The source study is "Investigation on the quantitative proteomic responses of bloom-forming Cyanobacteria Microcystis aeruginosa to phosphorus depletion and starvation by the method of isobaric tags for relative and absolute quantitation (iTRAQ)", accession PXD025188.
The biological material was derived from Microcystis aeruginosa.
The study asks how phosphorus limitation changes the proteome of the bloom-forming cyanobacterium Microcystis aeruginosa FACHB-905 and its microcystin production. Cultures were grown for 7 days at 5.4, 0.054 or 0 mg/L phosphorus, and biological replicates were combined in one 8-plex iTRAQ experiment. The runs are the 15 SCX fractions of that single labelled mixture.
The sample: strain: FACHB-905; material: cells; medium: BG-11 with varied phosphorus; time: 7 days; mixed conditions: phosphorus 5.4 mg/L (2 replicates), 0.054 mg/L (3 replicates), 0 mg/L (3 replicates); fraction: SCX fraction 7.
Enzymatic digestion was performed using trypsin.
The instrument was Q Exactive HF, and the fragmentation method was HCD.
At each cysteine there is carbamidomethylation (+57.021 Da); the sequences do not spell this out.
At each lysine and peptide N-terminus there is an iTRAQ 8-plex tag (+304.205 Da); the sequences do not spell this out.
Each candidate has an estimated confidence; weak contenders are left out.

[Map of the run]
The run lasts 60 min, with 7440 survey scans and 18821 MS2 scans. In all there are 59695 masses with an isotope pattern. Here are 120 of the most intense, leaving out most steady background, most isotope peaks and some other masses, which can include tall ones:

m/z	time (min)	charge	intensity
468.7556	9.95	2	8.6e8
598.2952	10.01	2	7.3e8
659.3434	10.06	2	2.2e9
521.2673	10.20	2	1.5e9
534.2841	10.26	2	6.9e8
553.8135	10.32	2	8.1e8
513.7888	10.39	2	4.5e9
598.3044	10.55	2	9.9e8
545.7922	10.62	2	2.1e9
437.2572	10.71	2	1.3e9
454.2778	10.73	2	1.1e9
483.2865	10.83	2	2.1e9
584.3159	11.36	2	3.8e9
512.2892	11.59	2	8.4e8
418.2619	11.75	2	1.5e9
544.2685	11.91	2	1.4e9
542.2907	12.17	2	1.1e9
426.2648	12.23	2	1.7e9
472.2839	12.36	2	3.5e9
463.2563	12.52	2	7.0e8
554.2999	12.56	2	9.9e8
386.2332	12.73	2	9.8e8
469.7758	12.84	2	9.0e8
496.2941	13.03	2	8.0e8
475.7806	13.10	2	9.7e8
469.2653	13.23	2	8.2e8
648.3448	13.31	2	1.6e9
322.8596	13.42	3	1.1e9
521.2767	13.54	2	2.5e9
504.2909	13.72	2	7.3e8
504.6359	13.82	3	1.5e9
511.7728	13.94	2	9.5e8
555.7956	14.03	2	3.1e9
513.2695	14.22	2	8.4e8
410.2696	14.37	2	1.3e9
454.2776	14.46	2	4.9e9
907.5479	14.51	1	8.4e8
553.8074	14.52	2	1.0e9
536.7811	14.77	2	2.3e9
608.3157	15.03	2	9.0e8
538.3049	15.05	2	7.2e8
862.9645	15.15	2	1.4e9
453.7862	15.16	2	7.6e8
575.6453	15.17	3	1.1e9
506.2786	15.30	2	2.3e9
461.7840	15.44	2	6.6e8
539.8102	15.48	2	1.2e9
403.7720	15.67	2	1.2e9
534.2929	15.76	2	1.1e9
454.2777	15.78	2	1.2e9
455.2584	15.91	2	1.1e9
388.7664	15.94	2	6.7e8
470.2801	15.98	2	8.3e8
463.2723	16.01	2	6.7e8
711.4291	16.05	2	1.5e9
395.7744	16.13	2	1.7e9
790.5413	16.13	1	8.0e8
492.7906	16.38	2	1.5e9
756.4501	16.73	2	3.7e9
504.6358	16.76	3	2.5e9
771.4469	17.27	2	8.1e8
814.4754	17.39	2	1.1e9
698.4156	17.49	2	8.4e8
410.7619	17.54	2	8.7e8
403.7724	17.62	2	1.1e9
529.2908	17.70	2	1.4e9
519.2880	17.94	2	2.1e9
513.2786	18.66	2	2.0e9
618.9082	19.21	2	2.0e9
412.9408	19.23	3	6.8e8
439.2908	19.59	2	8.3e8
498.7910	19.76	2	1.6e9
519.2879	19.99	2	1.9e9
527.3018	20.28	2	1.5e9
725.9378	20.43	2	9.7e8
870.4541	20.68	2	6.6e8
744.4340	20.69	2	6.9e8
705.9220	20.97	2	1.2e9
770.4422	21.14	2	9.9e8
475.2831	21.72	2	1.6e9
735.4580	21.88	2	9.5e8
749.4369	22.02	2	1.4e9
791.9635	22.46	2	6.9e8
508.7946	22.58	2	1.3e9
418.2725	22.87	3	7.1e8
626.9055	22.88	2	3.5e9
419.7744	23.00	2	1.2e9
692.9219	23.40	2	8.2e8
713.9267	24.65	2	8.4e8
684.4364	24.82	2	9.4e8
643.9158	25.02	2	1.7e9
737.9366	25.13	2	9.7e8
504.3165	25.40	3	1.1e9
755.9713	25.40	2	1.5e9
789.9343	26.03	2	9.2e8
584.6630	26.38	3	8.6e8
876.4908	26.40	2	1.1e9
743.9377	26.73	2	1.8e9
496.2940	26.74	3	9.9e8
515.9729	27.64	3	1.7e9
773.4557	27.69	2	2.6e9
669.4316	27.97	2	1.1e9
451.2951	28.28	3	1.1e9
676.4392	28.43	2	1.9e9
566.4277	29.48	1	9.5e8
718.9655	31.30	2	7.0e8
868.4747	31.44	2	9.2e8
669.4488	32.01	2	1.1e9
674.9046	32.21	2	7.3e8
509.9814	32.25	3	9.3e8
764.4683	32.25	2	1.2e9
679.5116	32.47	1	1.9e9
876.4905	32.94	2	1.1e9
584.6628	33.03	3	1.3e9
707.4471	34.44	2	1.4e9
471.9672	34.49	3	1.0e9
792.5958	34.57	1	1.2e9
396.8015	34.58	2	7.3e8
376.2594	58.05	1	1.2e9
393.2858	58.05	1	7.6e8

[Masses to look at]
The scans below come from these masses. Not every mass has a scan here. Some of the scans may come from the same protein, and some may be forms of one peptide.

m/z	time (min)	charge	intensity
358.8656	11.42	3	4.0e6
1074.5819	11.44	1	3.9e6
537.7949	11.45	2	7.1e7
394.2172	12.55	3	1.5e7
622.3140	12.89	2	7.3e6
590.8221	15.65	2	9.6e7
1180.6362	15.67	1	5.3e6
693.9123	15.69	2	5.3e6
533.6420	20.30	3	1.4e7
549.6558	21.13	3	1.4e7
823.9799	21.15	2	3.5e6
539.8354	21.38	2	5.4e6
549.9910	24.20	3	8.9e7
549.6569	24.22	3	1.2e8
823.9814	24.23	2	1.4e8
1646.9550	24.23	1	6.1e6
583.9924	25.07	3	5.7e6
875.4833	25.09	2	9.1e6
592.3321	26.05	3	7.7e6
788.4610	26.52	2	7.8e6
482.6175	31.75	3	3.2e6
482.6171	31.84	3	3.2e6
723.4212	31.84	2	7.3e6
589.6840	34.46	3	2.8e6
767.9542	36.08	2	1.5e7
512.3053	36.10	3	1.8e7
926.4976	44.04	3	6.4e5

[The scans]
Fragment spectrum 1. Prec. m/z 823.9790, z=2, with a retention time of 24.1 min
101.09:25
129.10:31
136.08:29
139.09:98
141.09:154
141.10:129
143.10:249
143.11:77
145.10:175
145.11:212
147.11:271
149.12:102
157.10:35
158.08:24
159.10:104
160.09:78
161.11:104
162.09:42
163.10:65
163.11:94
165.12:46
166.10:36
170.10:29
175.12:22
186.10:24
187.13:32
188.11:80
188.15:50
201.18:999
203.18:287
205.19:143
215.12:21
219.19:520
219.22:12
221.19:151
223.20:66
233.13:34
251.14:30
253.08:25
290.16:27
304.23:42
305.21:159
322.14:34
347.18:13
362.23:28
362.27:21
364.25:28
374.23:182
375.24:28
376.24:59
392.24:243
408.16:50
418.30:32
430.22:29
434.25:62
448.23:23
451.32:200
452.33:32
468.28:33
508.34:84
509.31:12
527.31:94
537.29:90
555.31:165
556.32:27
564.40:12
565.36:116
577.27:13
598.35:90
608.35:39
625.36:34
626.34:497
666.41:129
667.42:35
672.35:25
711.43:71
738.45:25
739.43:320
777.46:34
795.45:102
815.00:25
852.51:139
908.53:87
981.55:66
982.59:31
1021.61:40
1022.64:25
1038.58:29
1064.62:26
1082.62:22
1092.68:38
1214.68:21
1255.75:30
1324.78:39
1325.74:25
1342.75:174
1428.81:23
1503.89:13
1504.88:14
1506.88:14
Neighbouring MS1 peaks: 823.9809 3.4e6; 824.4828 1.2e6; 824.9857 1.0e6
Matches:
1. SYAIIETGGK | confident, 99%
From: Large ribosomal subunit protein bL21 (rplU, B0JQG4)
Ions assigned: 451.32 (y1) | 508.34 (y2) | 565.36 (y3) | 666.41 (y4) | 795.45 (y5) | 908.53 (y6) | 1021.61 (y7) | 392.24 (b1) | 555.31 (b2) | 626.34 (b3) | 739.43 (b4) | 852.51 (b5) | 981.55 (b6) | 537.29 (b2-H2O) | 364.25 (a1) | 527.31 (a2) | 598.35 (a3) | 711.43 (a4) | 136.08 (imm(Y)) | 305.21 (cleaved tag)

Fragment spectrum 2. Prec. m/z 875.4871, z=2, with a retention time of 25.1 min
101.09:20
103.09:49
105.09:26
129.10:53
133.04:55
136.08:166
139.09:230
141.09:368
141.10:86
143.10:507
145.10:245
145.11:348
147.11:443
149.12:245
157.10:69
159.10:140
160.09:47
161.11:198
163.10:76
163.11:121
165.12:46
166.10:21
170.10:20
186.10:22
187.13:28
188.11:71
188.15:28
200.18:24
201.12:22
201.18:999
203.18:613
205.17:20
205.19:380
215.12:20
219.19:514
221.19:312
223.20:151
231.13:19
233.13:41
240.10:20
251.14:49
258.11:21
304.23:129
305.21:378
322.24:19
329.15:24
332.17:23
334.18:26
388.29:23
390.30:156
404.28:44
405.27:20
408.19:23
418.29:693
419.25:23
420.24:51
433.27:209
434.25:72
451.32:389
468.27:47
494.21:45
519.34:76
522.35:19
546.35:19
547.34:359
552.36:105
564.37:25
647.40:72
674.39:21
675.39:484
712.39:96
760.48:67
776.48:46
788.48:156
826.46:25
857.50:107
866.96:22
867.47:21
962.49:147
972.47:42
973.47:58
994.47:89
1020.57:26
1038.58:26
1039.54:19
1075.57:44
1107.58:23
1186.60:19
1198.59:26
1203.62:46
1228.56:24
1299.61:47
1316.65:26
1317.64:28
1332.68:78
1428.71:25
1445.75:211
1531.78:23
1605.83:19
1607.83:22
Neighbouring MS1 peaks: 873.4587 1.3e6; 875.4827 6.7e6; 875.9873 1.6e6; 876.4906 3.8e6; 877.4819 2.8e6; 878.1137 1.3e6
Matches:
1. IEQISYCTK | confident, 99%
From: Phosphopantetheine adenylyltransferase (coaD, B0JPJ2)
Ions assigned: 451.32 (y1) | 552.36 (y2) | 712.39 (y3) | 962.49 (y5) | 1075.57 (y6) | 1203.62 (y7) | 1332.68 (y8) | 418.29 (b1) | 547.34 (b2) | 675.39 (b3) | 788.48 (b4) | 1038.58 (b6) | 1198.59 (b7) | 1186.60 (y7-NH3) | 857.50 (b5-H2O) | 1020.57 (b6-H2O) | 390.30 (a1) | 519.34 (a2) | 647.40 (a3) | 760.48 (a4) | 866.96 (parent-NH3++) | 133.04 (imm(C(cam))) | 136.08 (imm(Y)) | 305.21 (cleaved tag)

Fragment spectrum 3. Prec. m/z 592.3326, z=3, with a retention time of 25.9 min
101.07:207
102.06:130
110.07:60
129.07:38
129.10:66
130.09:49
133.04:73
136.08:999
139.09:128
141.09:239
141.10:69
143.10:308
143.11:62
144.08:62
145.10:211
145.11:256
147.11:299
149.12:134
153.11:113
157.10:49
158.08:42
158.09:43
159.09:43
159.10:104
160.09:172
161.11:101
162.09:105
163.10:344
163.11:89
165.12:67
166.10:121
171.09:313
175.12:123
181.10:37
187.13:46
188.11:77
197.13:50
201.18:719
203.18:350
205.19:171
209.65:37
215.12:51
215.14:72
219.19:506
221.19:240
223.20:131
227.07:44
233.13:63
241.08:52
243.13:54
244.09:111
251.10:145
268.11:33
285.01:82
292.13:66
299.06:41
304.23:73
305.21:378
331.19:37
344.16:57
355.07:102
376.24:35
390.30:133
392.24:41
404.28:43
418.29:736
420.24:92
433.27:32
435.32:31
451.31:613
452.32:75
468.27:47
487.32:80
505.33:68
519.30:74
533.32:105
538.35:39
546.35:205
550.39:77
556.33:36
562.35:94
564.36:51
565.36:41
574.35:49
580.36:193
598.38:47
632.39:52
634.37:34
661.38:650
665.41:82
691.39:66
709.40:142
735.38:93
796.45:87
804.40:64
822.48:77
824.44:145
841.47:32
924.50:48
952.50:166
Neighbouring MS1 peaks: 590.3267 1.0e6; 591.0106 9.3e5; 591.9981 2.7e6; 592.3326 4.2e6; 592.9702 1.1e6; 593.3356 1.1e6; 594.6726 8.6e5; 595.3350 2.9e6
Matches:
1. LQDYQLEEK at M+1 | confident, 99%
From: ATPase-like protein (MAE_43250, B0JSI9)
Ions assigned: 451.31 (y1) | 580.36 (y2) | 709.40 (y3) | 822.48 (y4) | 418.29 (b1) | 546.35 (b2) | 661.38 (b3) | 824.44 (b4) | 952.50 (b5) | 562.35 (y2-H2O) | 691.39 (y3-H2O) | 390.30 (a1) | 796.45 (a4) | 924.50 (a5) | 101.07 (imm(Q)) | 102.06 (imm(E)) | 136.08 (imm(Y)) | 305.21 (cleaved tag)

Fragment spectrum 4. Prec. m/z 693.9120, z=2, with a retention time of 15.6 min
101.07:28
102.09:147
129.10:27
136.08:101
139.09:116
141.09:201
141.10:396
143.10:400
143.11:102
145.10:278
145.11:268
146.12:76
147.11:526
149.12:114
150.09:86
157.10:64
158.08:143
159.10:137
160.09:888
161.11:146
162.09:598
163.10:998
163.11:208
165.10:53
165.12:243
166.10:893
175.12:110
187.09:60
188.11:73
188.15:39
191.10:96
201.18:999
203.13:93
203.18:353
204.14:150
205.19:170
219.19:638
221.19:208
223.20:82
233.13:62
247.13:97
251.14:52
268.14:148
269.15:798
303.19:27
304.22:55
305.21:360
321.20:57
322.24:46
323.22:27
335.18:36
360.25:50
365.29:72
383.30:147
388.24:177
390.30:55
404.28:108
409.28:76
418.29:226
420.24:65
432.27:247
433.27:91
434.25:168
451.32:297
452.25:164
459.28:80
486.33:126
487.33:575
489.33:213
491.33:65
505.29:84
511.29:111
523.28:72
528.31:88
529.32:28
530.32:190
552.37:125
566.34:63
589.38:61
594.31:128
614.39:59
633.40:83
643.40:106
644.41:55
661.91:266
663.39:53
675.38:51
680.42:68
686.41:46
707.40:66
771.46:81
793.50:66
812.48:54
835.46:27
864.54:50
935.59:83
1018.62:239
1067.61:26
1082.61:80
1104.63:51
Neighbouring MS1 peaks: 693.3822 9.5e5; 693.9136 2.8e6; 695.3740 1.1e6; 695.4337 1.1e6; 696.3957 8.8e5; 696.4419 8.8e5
Matches:
1. M[Oxidation]AAIQTK | fairly confident, 90%
From: Transcription termination/antitermination protein NusA (nusA, B0JU69)
Ions assigned: 451.32 (y1) | 552.37 (y2) | 680.42 (y3) | 793.50 (y4) | 864.54 (y5) | 935.59 (y6) | 452.25 (b1) | 523.28 (b2) | 594.31 (b3) | 707.40 (b4) | 835.46 (b5) | 663.39 (y3-NH3) | 388.24 (y4-H2O++) | 459.28 (y6-H2O++) | 530.32 (b3-CH4SO) | 643.40 (b4-CH4SO) | 771.46 (b5-CH4SO) | 661.91 (parent-CH4SO++) | 101.07 (imm(Q)) | 305.21 (cleaved tag)

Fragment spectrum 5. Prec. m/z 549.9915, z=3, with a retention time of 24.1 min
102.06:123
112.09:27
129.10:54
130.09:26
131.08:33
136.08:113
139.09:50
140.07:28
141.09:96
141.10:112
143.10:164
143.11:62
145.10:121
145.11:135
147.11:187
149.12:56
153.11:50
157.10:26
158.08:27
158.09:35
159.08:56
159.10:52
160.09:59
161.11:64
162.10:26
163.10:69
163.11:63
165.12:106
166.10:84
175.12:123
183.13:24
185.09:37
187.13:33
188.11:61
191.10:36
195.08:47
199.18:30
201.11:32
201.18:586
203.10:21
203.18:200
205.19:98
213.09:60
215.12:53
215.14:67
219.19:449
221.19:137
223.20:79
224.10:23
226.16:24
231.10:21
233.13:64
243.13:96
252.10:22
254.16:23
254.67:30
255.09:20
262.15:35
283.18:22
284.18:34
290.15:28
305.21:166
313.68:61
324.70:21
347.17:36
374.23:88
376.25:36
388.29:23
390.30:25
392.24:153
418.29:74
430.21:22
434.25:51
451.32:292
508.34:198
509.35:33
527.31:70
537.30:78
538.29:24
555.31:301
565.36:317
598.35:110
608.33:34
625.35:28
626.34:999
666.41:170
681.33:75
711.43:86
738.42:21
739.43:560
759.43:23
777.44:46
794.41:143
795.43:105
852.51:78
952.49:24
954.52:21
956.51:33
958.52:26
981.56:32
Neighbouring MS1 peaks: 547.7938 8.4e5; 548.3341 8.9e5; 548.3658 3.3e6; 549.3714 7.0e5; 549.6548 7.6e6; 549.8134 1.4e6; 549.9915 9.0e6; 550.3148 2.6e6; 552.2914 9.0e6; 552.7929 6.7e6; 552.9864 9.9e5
Matches:
1. SYAIIETGGK at M+1 | confident, 99%
From: Large ribosomal subunit protein bL21 (rplU, B0JQG4)
Ions assigned: 451.32 (y1) | 226.16 (y1++) | 508.34 (y2) | 254.67 (y2++) | 565.36 (y3) | 283.18 (y3++) | 666.41 (y4) | 392.24 (b1) | 555.31 (b2) | 626.34 (b3) | 739.43 (b4) | 852.51 (b5) | 981.56 (b6) | 324.70 (y4-H2O++) | 777.44 (y5-H2O) | 537.30 (b2-H2O) | 608.33 (b3-H2O) | 527.31 (a2) | 598.35 (a3) | 711.43 (a4) | 102.06 (imm(E)) | 136.08 (imm(Y)) | 305.21 (cleaved tag)

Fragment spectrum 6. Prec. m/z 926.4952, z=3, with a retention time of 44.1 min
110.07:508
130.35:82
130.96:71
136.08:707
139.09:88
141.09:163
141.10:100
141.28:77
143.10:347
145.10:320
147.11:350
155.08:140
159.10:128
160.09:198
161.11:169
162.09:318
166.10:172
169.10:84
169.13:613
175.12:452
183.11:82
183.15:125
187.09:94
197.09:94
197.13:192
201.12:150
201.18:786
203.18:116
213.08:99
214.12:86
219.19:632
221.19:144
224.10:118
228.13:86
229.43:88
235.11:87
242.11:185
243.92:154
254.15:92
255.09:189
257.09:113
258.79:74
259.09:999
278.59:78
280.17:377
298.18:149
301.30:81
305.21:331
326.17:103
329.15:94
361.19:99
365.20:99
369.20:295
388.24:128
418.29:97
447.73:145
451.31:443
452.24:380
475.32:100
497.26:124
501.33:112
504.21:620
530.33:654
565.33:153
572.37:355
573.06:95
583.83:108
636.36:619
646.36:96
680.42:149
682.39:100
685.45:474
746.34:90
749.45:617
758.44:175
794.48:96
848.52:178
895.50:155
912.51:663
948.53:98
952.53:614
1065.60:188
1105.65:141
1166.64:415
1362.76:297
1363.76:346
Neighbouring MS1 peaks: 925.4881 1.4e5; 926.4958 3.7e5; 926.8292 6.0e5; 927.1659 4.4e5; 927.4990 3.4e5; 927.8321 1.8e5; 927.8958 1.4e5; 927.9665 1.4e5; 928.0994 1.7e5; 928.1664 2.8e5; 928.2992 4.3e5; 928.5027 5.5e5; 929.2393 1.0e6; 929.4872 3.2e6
Matches:
1. M[Oxidation]IAIYPGSFDPVTLGHLDIIER | confident, 99%
From: Phosphopantetheine adenylyltransferase (coaD, B0JPJ2)
Ions assigned: 175.12 (y1) | 530.33 (y4) | 758.44 (y6) | 895.50 (y7) | 952.53 (y8) | 1065.60 (y9) | 1166.64 (y10) | 583.83 (y10++) | 1362.76 (y12) | 452.24 (b1) | 565.33 (b2) | 636.36 (b3) | 749.45 (b4) | 912.51 (b5) | 572.37 (b3-CH4SO) | 685.45 (b4-CH4SO) | 848.52 (b5-CH4SO) | 242.11 (internal PGS) | 280.17 (internal PVT-H2O) | 298.18 (internal PVT) | 504.21 (internal PGSFD) | 110.07 (imm(H)) | 136.08 (imm(Y)) | 305.21 (cleaved tag) | 1363.76 (y12 M+1)

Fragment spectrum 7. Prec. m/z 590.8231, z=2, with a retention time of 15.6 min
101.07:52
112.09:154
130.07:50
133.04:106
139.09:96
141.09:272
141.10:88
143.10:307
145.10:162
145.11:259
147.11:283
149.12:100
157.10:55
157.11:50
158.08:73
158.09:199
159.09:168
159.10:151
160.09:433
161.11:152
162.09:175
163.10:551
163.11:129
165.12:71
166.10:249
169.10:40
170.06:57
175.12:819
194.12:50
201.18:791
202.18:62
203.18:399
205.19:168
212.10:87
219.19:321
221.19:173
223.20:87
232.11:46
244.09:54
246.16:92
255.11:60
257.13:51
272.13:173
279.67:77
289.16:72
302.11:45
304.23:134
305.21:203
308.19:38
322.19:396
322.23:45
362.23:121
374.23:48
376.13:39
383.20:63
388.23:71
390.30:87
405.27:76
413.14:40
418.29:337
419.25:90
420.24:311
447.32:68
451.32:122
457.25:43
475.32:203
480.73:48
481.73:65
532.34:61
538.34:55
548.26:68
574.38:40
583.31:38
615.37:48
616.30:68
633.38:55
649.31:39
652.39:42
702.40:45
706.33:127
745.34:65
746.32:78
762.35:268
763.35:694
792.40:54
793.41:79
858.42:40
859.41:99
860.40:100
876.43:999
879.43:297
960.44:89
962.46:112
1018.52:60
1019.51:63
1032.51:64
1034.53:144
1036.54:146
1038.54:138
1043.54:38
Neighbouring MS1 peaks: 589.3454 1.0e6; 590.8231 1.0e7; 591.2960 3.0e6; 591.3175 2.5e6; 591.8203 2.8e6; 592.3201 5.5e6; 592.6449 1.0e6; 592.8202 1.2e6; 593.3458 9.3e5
Matches:
1. LGGTCVNR | confident, 99%
From: Glutathione reductase (MAE_46260, B0JUK0)
Ions assigned: 175.12 (y1) | 289.16 (y2) | 388.23 (y3) | 548.26 (y4) | 649.31 (y5) | 706.33 (y6) | 763.35 (y7) | 418.29 (b1) | 475.32 (b2) | 532.34 (b3) | 633.38 (b4) | 793.41 (b5) | 157.11 (y1-H2O) | 158.09 (y1-NH3) | 272.13 (y2-NH3) | 745.34 (y7-H2O) | 746.32 (y7-NH3) | 615.37 (b4-H2O) | 390.30 (a1) | 447.32 (a2) | 376.13 (internal GGTC) | 112.09 (imm(R-NH3)) | 133.04 (imm(C(cam)))

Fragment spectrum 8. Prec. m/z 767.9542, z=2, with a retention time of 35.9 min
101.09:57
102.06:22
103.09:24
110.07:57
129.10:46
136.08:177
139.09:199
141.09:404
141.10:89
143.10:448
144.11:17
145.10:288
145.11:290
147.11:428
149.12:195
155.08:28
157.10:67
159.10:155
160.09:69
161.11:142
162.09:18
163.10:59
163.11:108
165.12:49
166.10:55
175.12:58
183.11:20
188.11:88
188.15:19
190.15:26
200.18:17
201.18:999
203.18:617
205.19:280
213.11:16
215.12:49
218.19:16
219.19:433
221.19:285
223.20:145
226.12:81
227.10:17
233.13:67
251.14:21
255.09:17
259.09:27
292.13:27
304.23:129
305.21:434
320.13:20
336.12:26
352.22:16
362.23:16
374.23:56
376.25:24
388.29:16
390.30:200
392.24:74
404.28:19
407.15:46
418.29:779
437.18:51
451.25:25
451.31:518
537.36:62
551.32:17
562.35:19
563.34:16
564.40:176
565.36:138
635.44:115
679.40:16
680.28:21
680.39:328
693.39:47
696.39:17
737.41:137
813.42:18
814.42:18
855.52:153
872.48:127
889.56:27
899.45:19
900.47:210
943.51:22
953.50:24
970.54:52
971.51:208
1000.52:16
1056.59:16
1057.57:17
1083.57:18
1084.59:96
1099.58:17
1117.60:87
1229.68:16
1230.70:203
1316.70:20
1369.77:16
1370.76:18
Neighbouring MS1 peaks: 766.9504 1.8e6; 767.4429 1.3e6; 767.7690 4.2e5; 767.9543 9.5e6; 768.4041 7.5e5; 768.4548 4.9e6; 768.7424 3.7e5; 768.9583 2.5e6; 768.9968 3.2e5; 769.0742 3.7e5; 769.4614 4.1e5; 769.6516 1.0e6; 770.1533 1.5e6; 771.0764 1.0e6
Matches:
1. IFDGYALK | confident, 99%
From: Putative cobalt transport protein (MAE_60690, B0JK37)
Ions assigned: 451.31 (y1) | 564.40 (y2) | 635.44 (y3) | 855.52 (y5) | 970.54 (y6) | 1117.60 (y7) | 418.29 (b1) | 565.36 (b2) | 680.39 (b3) | 737.41 (b4) | 900.47 (b5) | 971.51 (b6) | 1084.59 (b7) | 953.50 (b6-H2O) | 390.30 (a1) | 537.36 (a2) | 872.48 (a5) | 943.51 (a6) | 292.13 (internal GYA) | 320.13 (internal FDG) | 336.12 (internal DGY) | 407.15 (internal DGYA) | 136.08 (imm(Y))

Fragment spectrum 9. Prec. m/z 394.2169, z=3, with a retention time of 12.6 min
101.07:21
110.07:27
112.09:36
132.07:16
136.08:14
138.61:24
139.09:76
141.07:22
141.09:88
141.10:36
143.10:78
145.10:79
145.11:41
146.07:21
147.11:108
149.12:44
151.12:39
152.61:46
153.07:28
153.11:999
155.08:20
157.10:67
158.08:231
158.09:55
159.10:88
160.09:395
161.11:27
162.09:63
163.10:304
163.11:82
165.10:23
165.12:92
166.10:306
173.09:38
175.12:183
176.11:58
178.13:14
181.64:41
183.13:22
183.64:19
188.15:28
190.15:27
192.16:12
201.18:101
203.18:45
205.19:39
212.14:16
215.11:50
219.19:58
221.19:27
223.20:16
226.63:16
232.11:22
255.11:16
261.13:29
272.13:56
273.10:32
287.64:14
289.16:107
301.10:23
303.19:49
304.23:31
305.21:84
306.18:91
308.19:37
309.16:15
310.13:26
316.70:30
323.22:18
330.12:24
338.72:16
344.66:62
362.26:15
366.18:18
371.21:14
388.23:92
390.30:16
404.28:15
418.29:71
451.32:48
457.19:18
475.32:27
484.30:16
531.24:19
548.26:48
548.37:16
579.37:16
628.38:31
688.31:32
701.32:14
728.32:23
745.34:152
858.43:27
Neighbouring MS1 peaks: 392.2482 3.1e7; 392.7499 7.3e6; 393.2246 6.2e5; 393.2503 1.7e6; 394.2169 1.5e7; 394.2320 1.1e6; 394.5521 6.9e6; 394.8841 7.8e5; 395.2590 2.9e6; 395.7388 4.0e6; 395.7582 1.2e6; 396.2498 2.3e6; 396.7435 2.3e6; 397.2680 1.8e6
The same neutral mass as scan 7, at another charge, but 3 min earlier. The peaks in common include scan 7's b1, b2, y1, y2, y3 and y4.
Matches:
1. LGGTCVNR | confident, 99%
From: Glutathione reductase (MAE_46260, B0JUK0)
Ions assigned: 175.12 (y1) | 289.16 (y2) | 388.23 (y3) | 548.26 (y4) | 418.29 (b1) | 475.32 (b2) | 158.09 (y1-NH3) | 272.13 (y2-NH3) | 371.21 (y3-NH3) | 531.24 (y4-NH3) | 688.31 (y6-H2O) | 344.66 (y6-H2O++) | 745.34 (y7-H2O) | 390.30 (a1) | 112.09 (imm(R-NH3))

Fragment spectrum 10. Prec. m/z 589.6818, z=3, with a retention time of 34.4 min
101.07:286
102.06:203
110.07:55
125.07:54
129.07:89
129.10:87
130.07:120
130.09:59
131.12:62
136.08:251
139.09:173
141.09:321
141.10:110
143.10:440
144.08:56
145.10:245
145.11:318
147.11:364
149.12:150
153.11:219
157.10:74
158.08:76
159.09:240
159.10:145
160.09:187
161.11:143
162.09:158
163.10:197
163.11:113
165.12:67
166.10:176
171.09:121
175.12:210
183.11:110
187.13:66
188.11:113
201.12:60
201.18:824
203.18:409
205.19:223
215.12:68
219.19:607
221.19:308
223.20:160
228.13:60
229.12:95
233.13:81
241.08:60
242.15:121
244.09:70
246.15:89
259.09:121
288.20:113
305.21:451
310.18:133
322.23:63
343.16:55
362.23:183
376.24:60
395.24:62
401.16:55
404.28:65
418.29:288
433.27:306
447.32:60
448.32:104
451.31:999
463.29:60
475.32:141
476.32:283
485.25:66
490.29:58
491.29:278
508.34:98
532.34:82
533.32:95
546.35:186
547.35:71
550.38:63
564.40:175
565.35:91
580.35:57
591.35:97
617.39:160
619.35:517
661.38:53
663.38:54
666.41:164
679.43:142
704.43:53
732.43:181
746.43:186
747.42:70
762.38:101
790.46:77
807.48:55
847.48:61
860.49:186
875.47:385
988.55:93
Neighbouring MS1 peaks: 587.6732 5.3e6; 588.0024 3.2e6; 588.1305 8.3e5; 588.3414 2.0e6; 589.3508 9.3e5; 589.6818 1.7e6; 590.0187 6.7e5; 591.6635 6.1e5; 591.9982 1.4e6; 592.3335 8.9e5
Matches:
1. QLAEELLTNK | fairly confident, 85%
From: Anthranilate synthase component 1 (trpE, B0JWM1)
Ions assigned: 451.31 (y1) | 666.41 (y3) | 433.27 (b1) | 546.35 (b2) | 617.39 (b3) | 746.43 (b4) | 875.47 (b5) | 988.55 (b6) | 547.35 (y2-H2O) | 847.48 (a5) | 101.07 (imm(Q)) | 102.06 (imm(E)) | 305.21 (cleaved tag)

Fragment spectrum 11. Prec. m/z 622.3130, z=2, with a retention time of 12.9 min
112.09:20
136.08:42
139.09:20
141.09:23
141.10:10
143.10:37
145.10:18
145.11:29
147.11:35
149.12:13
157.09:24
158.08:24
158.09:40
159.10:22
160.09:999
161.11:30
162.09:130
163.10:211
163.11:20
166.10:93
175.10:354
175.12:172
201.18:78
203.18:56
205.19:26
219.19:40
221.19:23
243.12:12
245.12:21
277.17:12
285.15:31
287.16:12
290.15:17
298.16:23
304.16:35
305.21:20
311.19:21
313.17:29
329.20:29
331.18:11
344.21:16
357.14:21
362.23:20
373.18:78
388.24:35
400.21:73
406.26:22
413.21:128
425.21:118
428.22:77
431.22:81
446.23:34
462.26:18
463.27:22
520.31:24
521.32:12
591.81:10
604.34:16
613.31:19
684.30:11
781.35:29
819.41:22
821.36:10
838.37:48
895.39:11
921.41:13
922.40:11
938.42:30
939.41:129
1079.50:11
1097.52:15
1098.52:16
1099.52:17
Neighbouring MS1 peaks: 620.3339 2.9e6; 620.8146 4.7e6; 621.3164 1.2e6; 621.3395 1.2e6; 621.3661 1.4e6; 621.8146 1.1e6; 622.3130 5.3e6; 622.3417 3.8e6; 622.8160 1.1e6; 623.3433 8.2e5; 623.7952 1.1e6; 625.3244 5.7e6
Matches:
1. TGPGSDYSR | leaning, 75%
From: N-acetylmuramoyl-L-alanine amidase (MAE_60940, B0JK62), if the peptide is right
Ions assigned: 175.12 (y1) | 425.21 (y3) | 684.30 (y6) | 781.35 (y7) | 838.37 (y8) | 406.26 (b1) | 463.27 (b2) | 819.41 (b6) | 158.09 (y1-NH3) | 245.12 (y2-NH3) | 821.36 (y8-NH3) | 613.31 (parent-H2O++) | 112.09 (imm(R-NH3)) | 136.08 (imm(Y))

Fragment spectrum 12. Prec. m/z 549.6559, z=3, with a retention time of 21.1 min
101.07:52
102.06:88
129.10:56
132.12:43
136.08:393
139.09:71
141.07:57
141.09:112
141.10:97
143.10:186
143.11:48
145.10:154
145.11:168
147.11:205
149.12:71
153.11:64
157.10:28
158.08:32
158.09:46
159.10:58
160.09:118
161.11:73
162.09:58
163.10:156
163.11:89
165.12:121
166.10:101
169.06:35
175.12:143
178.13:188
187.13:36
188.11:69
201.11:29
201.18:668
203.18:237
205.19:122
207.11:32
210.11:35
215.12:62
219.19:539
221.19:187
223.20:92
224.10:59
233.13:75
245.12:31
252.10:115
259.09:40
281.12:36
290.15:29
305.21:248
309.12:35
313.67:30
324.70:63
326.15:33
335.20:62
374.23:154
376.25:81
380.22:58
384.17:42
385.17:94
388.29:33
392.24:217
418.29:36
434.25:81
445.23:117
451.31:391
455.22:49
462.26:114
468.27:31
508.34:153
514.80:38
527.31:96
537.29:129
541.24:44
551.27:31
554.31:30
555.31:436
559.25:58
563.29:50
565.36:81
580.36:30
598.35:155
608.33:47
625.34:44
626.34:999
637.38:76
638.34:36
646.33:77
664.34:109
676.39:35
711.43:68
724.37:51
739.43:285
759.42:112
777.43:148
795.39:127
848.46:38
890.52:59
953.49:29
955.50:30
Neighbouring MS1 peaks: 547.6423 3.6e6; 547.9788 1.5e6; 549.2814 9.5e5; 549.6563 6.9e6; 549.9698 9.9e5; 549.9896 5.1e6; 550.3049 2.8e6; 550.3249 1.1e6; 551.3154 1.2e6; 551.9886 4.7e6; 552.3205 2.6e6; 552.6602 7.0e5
The same neutral mass as scan 1, at another charge, but 3 min earlier. The peaks in common include scan 1's b1, b2, b3, b4, y1, y2 and y3.
Matches:
1. SYAIIETGGK | confident, 99%
From: Large ribosomal subunit protein bL21 (rplU, B0JQG4)
Ions assigned: 451.31 (y1) | 508.34 (y2) | 565.36 (y3) | 392.24 (b1) | 555.31 (b2) | 626.34 (b3) | 739.43 (b4) | 324.70 (y4-H2O++) | 777.43 (y5-H2O) | 890.52 (y6-H2O) | 537.29 (b2-H2O) | 608.33 (b3-H2O) | 527.31 (a2) | 598.35 (a3) | 711.43 (a4) | 102.06 (imm(E)) | 136.08 (imm(Y)) | 305.21 (cleaved tag)

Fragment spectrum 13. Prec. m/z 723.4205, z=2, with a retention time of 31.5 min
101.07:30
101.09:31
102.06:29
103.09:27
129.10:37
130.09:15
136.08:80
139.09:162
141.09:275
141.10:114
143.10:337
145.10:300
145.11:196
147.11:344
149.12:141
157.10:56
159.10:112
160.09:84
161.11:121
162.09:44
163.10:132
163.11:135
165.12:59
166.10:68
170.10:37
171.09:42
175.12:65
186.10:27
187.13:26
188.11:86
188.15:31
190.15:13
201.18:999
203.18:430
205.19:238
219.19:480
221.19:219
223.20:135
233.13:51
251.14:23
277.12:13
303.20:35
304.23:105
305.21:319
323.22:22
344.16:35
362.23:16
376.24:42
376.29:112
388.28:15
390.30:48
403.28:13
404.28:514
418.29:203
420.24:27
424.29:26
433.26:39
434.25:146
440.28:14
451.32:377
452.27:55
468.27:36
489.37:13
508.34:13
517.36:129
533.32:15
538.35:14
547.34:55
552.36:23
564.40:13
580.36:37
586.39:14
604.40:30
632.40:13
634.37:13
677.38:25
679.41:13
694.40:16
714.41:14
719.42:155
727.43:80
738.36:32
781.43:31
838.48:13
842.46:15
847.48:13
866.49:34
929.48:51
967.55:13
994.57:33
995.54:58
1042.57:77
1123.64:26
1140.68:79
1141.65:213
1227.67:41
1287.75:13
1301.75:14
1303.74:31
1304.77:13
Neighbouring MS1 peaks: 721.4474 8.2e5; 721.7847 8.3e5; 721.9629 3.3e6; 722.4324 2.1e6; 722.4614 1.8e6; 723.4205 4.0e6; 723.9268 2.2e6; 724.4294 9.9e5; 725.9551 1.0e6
Matches:
1. VLSDFEK | fairly confident, 90%
From: Phosphopantetheine adenylyltransferase (coaD, B0JPJ2)
Ions assigned: 451.32 (y1) | 580.36 (y2) | 727.43 (y3) | 842.46 (y4) | 929.48 (y5) | 1042.57 (y6) | 404.28 (b1) | 517.36 (b2) | 604.40 (b3) | 719.42 (b4) | 866.49 (b5) | 995.54 (b6) | 586.39 (b3-H2O) | 376.29 (a1) | 489.37 (a2) | 714.41 (parent-H2O++) | 102.06 (imm(E)) | 305.21 (cleaved tag)

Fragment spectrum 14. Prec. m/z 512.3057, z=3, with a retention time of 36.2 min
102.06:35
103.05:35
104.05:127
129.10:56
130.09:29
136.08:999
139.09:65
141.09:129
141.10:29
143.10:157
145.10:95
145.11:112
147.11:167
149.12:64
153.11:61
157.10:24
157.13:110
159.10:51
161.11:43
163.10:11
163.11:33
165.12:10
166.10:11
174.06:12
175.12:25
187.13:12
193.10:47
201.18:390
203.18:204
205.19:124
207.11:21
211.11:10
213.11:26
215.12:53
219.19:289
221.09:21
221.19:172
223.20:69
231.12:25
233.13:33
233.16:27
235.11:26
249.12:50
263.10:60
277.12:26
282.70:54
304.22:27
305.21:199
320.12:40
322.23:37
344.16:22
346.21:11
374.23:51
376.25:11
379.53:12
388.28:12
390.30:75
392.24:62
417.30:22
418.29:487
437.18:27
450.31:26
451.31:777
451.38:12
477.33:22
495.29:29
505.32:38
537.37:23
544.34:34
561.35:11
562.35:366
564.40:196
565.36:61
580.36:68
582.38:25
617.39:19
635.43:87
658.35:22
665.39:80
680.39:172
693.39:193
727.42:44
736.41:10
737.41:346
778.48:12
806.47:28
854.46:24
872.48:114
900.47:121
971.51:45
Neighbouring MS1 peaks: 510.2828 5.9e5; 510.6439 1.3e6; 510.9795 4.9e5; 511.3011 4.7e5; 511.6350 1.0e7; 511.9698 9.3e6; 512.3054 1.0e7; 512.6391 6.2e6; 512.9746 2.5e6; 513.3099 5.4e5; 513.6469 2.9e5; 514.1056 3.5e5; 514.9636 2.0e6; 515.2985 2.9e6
The same neutral mass as scan 8, in a different charge state and at about the same time. Recurring here: scan 8's b2, b3, b4, b5, b6, y1, y2 and y3.
Matches:
1. IFDGYALK | confident, 99%
From: Putative cobalt transport protein (MAE_60690, B0JK37)
Ions assigned: 451.31 (y1) | 564.40 (y2) | 282.70 (y2++) | 635.43 (y3) | 418.29 (b1) | 565.36 (b2) | 680.39 (b3) | 737.41 (b4) | 900.47 (b5) | 971.51 (b6) | 390.30 (a1) | 537.37 (a2) | 872.48 (a5) | 193.10 (internal GY-CO) | 207.11 (internal YA-CO) | 221.09 (internal GY) | 235.11 (internal YA) | 263.10 (internal FD) | 320.12 (internal FDG) | 136.08 (imm(Y)) | 305.21 (cleaved tag)

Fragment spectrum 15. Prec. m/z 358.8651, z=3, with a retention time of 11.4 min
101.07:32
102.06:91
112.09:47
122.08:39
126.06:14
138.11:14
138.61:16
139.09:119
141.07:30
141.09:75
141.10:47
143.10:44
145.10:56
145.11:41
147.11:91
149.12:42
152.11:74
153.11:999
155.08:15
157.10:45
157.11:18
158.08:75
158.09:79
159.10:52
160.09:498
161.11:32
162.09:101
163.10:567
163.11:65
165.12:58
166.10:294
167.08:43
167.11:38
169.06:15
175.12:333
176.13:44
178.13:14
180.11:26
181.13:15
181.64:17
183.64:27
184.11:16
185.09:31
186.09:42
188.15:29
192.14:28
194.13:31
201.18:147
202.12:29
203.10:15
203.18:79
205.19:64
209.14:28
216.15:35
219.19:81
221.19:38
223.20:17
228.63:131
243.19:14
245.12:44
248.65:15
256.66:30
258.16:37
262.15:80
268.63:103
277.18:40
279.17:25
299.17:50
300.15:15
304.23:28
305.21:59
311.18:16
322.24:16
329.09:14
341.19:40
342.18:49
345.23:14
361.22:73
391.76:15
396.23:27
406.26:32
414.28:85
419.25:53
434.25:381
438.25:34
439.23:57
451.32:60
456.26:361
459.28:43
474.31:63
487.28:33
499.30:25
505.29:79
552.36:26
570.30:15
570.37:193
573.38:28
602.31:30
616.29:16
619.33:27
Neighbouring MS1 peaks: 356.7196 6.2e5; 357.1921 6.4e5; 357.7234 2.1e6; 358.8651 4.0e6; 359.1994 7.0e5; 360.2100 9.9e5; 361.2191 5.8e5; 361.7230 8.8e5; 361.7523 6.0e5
Matches:
1. EANPPSR | confident, 99%
From: Transcription termination/antitermination protein NusA (nusA, B0JU69)
Ions assigned: 175.12 (y1) | 262.15 (y2) | 180.11 (y3++) | 456.26 (y4) | 228.63 (y4++) | 570.30 (y5) | 434.25 (b1) | 505.29 (b2) | 619.33 (b3) | 157.11 (y1-H2O) | 158.09 (y1-NH3) | 245.12 (y2-NH3) | 341.19 (y3-H2O) | 342.18 (y3-NH3) | 438.25 (y4-H2O) | 439.23 (y4-NH3) | 487.28 (b2-H2O) | 602.31 (b3-NH3) | 406.26 (a1) | 102.06 (imm(E)) | 112.09 (imm(R-NH3))

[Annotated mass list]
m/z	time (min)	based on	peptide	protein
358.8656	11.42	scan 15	EANPPSR	nusA
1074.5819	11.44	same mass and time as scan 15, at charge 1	EANPPSR	nusA
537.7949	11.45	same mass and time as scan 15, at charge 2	EANPPSR	nusA
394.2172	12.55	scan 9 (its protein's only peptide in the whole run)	LGGTCVNR	Glutathione reductase (B0JUK0) (rests on one peptide)
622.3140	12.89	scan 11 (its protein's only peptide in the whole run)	TGPGSDYSR (uncertain)	N-acetylmuramoyl-L-alanine amidase (B0JK62), if the peptide is right (rests on one peptide)
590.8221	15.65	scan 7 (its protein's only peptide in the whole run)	LGGTCVNR	Glutathione reductase (B0JUK0) (rests on one peptide)
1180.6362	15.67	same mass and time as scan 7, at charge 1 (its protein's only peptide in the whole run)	LGGTCVNR	Glutathione reductase (B0JUK0) (rests on one peptide)
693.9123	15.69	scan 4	M[Oxidation]AAIQTK	nusA
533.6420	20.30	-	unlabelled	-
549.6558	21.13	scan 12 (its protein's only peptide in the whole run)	SYAIIETGGK	rplU (rests on one peptide)
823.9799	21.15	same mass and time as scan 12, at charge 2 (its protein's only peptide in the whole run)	SYAIIETGGK	rplU (rests on one peptide)
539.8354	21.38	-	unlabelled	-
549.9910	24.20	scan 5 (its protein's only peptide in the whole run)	SYAIIETGGK at M+1	rplU (rests on one peptide)
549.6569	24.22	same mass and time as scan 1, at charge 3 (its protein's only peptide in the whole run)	SYAIIETGGK	rplU (rests on one peptide)
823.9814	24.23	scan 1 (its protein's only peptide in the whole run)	SYAIIETGGK	rplU (rests on one peptide)
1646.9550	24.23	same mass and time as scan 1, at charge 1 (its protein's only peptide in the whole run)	SYAIIETGGK	rplU (rests on one peptide)
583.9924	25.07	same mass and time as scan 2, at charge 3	IEQISYCTK	coaD
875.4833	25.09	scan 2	IEQISYCTK	coaD
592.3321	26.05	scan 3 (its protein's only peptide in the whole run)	LQDYQLEEK at M+1	ATPase-like protein (B0JSI9) (rests on one peptide)
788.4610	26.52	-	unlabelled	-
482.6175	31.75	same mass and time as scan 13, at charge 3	VLSDFEK	coaD
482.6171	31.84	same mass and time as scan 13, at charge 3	VLSDFEK	coaD
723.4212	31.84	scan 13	VLSDFEK	coaD
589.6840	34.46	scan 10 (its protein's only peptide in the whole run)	QLAEELLTNK	trpE (rests on one peptide)
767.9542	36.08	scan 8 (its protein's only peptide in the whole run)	IFDGYALK	Putative cobalt transport protein (B0JK37) (rests on one peptide)
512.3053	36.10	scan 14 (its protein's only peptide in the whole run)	IFDGYALK	Putative cobalt transport protein (B0JK37) (rests on one peptide)
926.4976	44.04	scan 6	M[Oxidation]IAIYPGSFDPVTLGHLDIIER	coaD

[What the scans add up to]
- Scans 2, 6 and 13: 3 peptides of Phosphopantetheine adenylyltransferase (coaD, B0JPJ2). These scans cover residues 1-22, 50-58 and 90-96 of its 157 residues.
- Scans 4 and 15: 2 peptides of Transcription termination/antitermination protein NusA (nusA, B0JU69). These scans cover residues 124-130 and 254-260 of its 398 residues.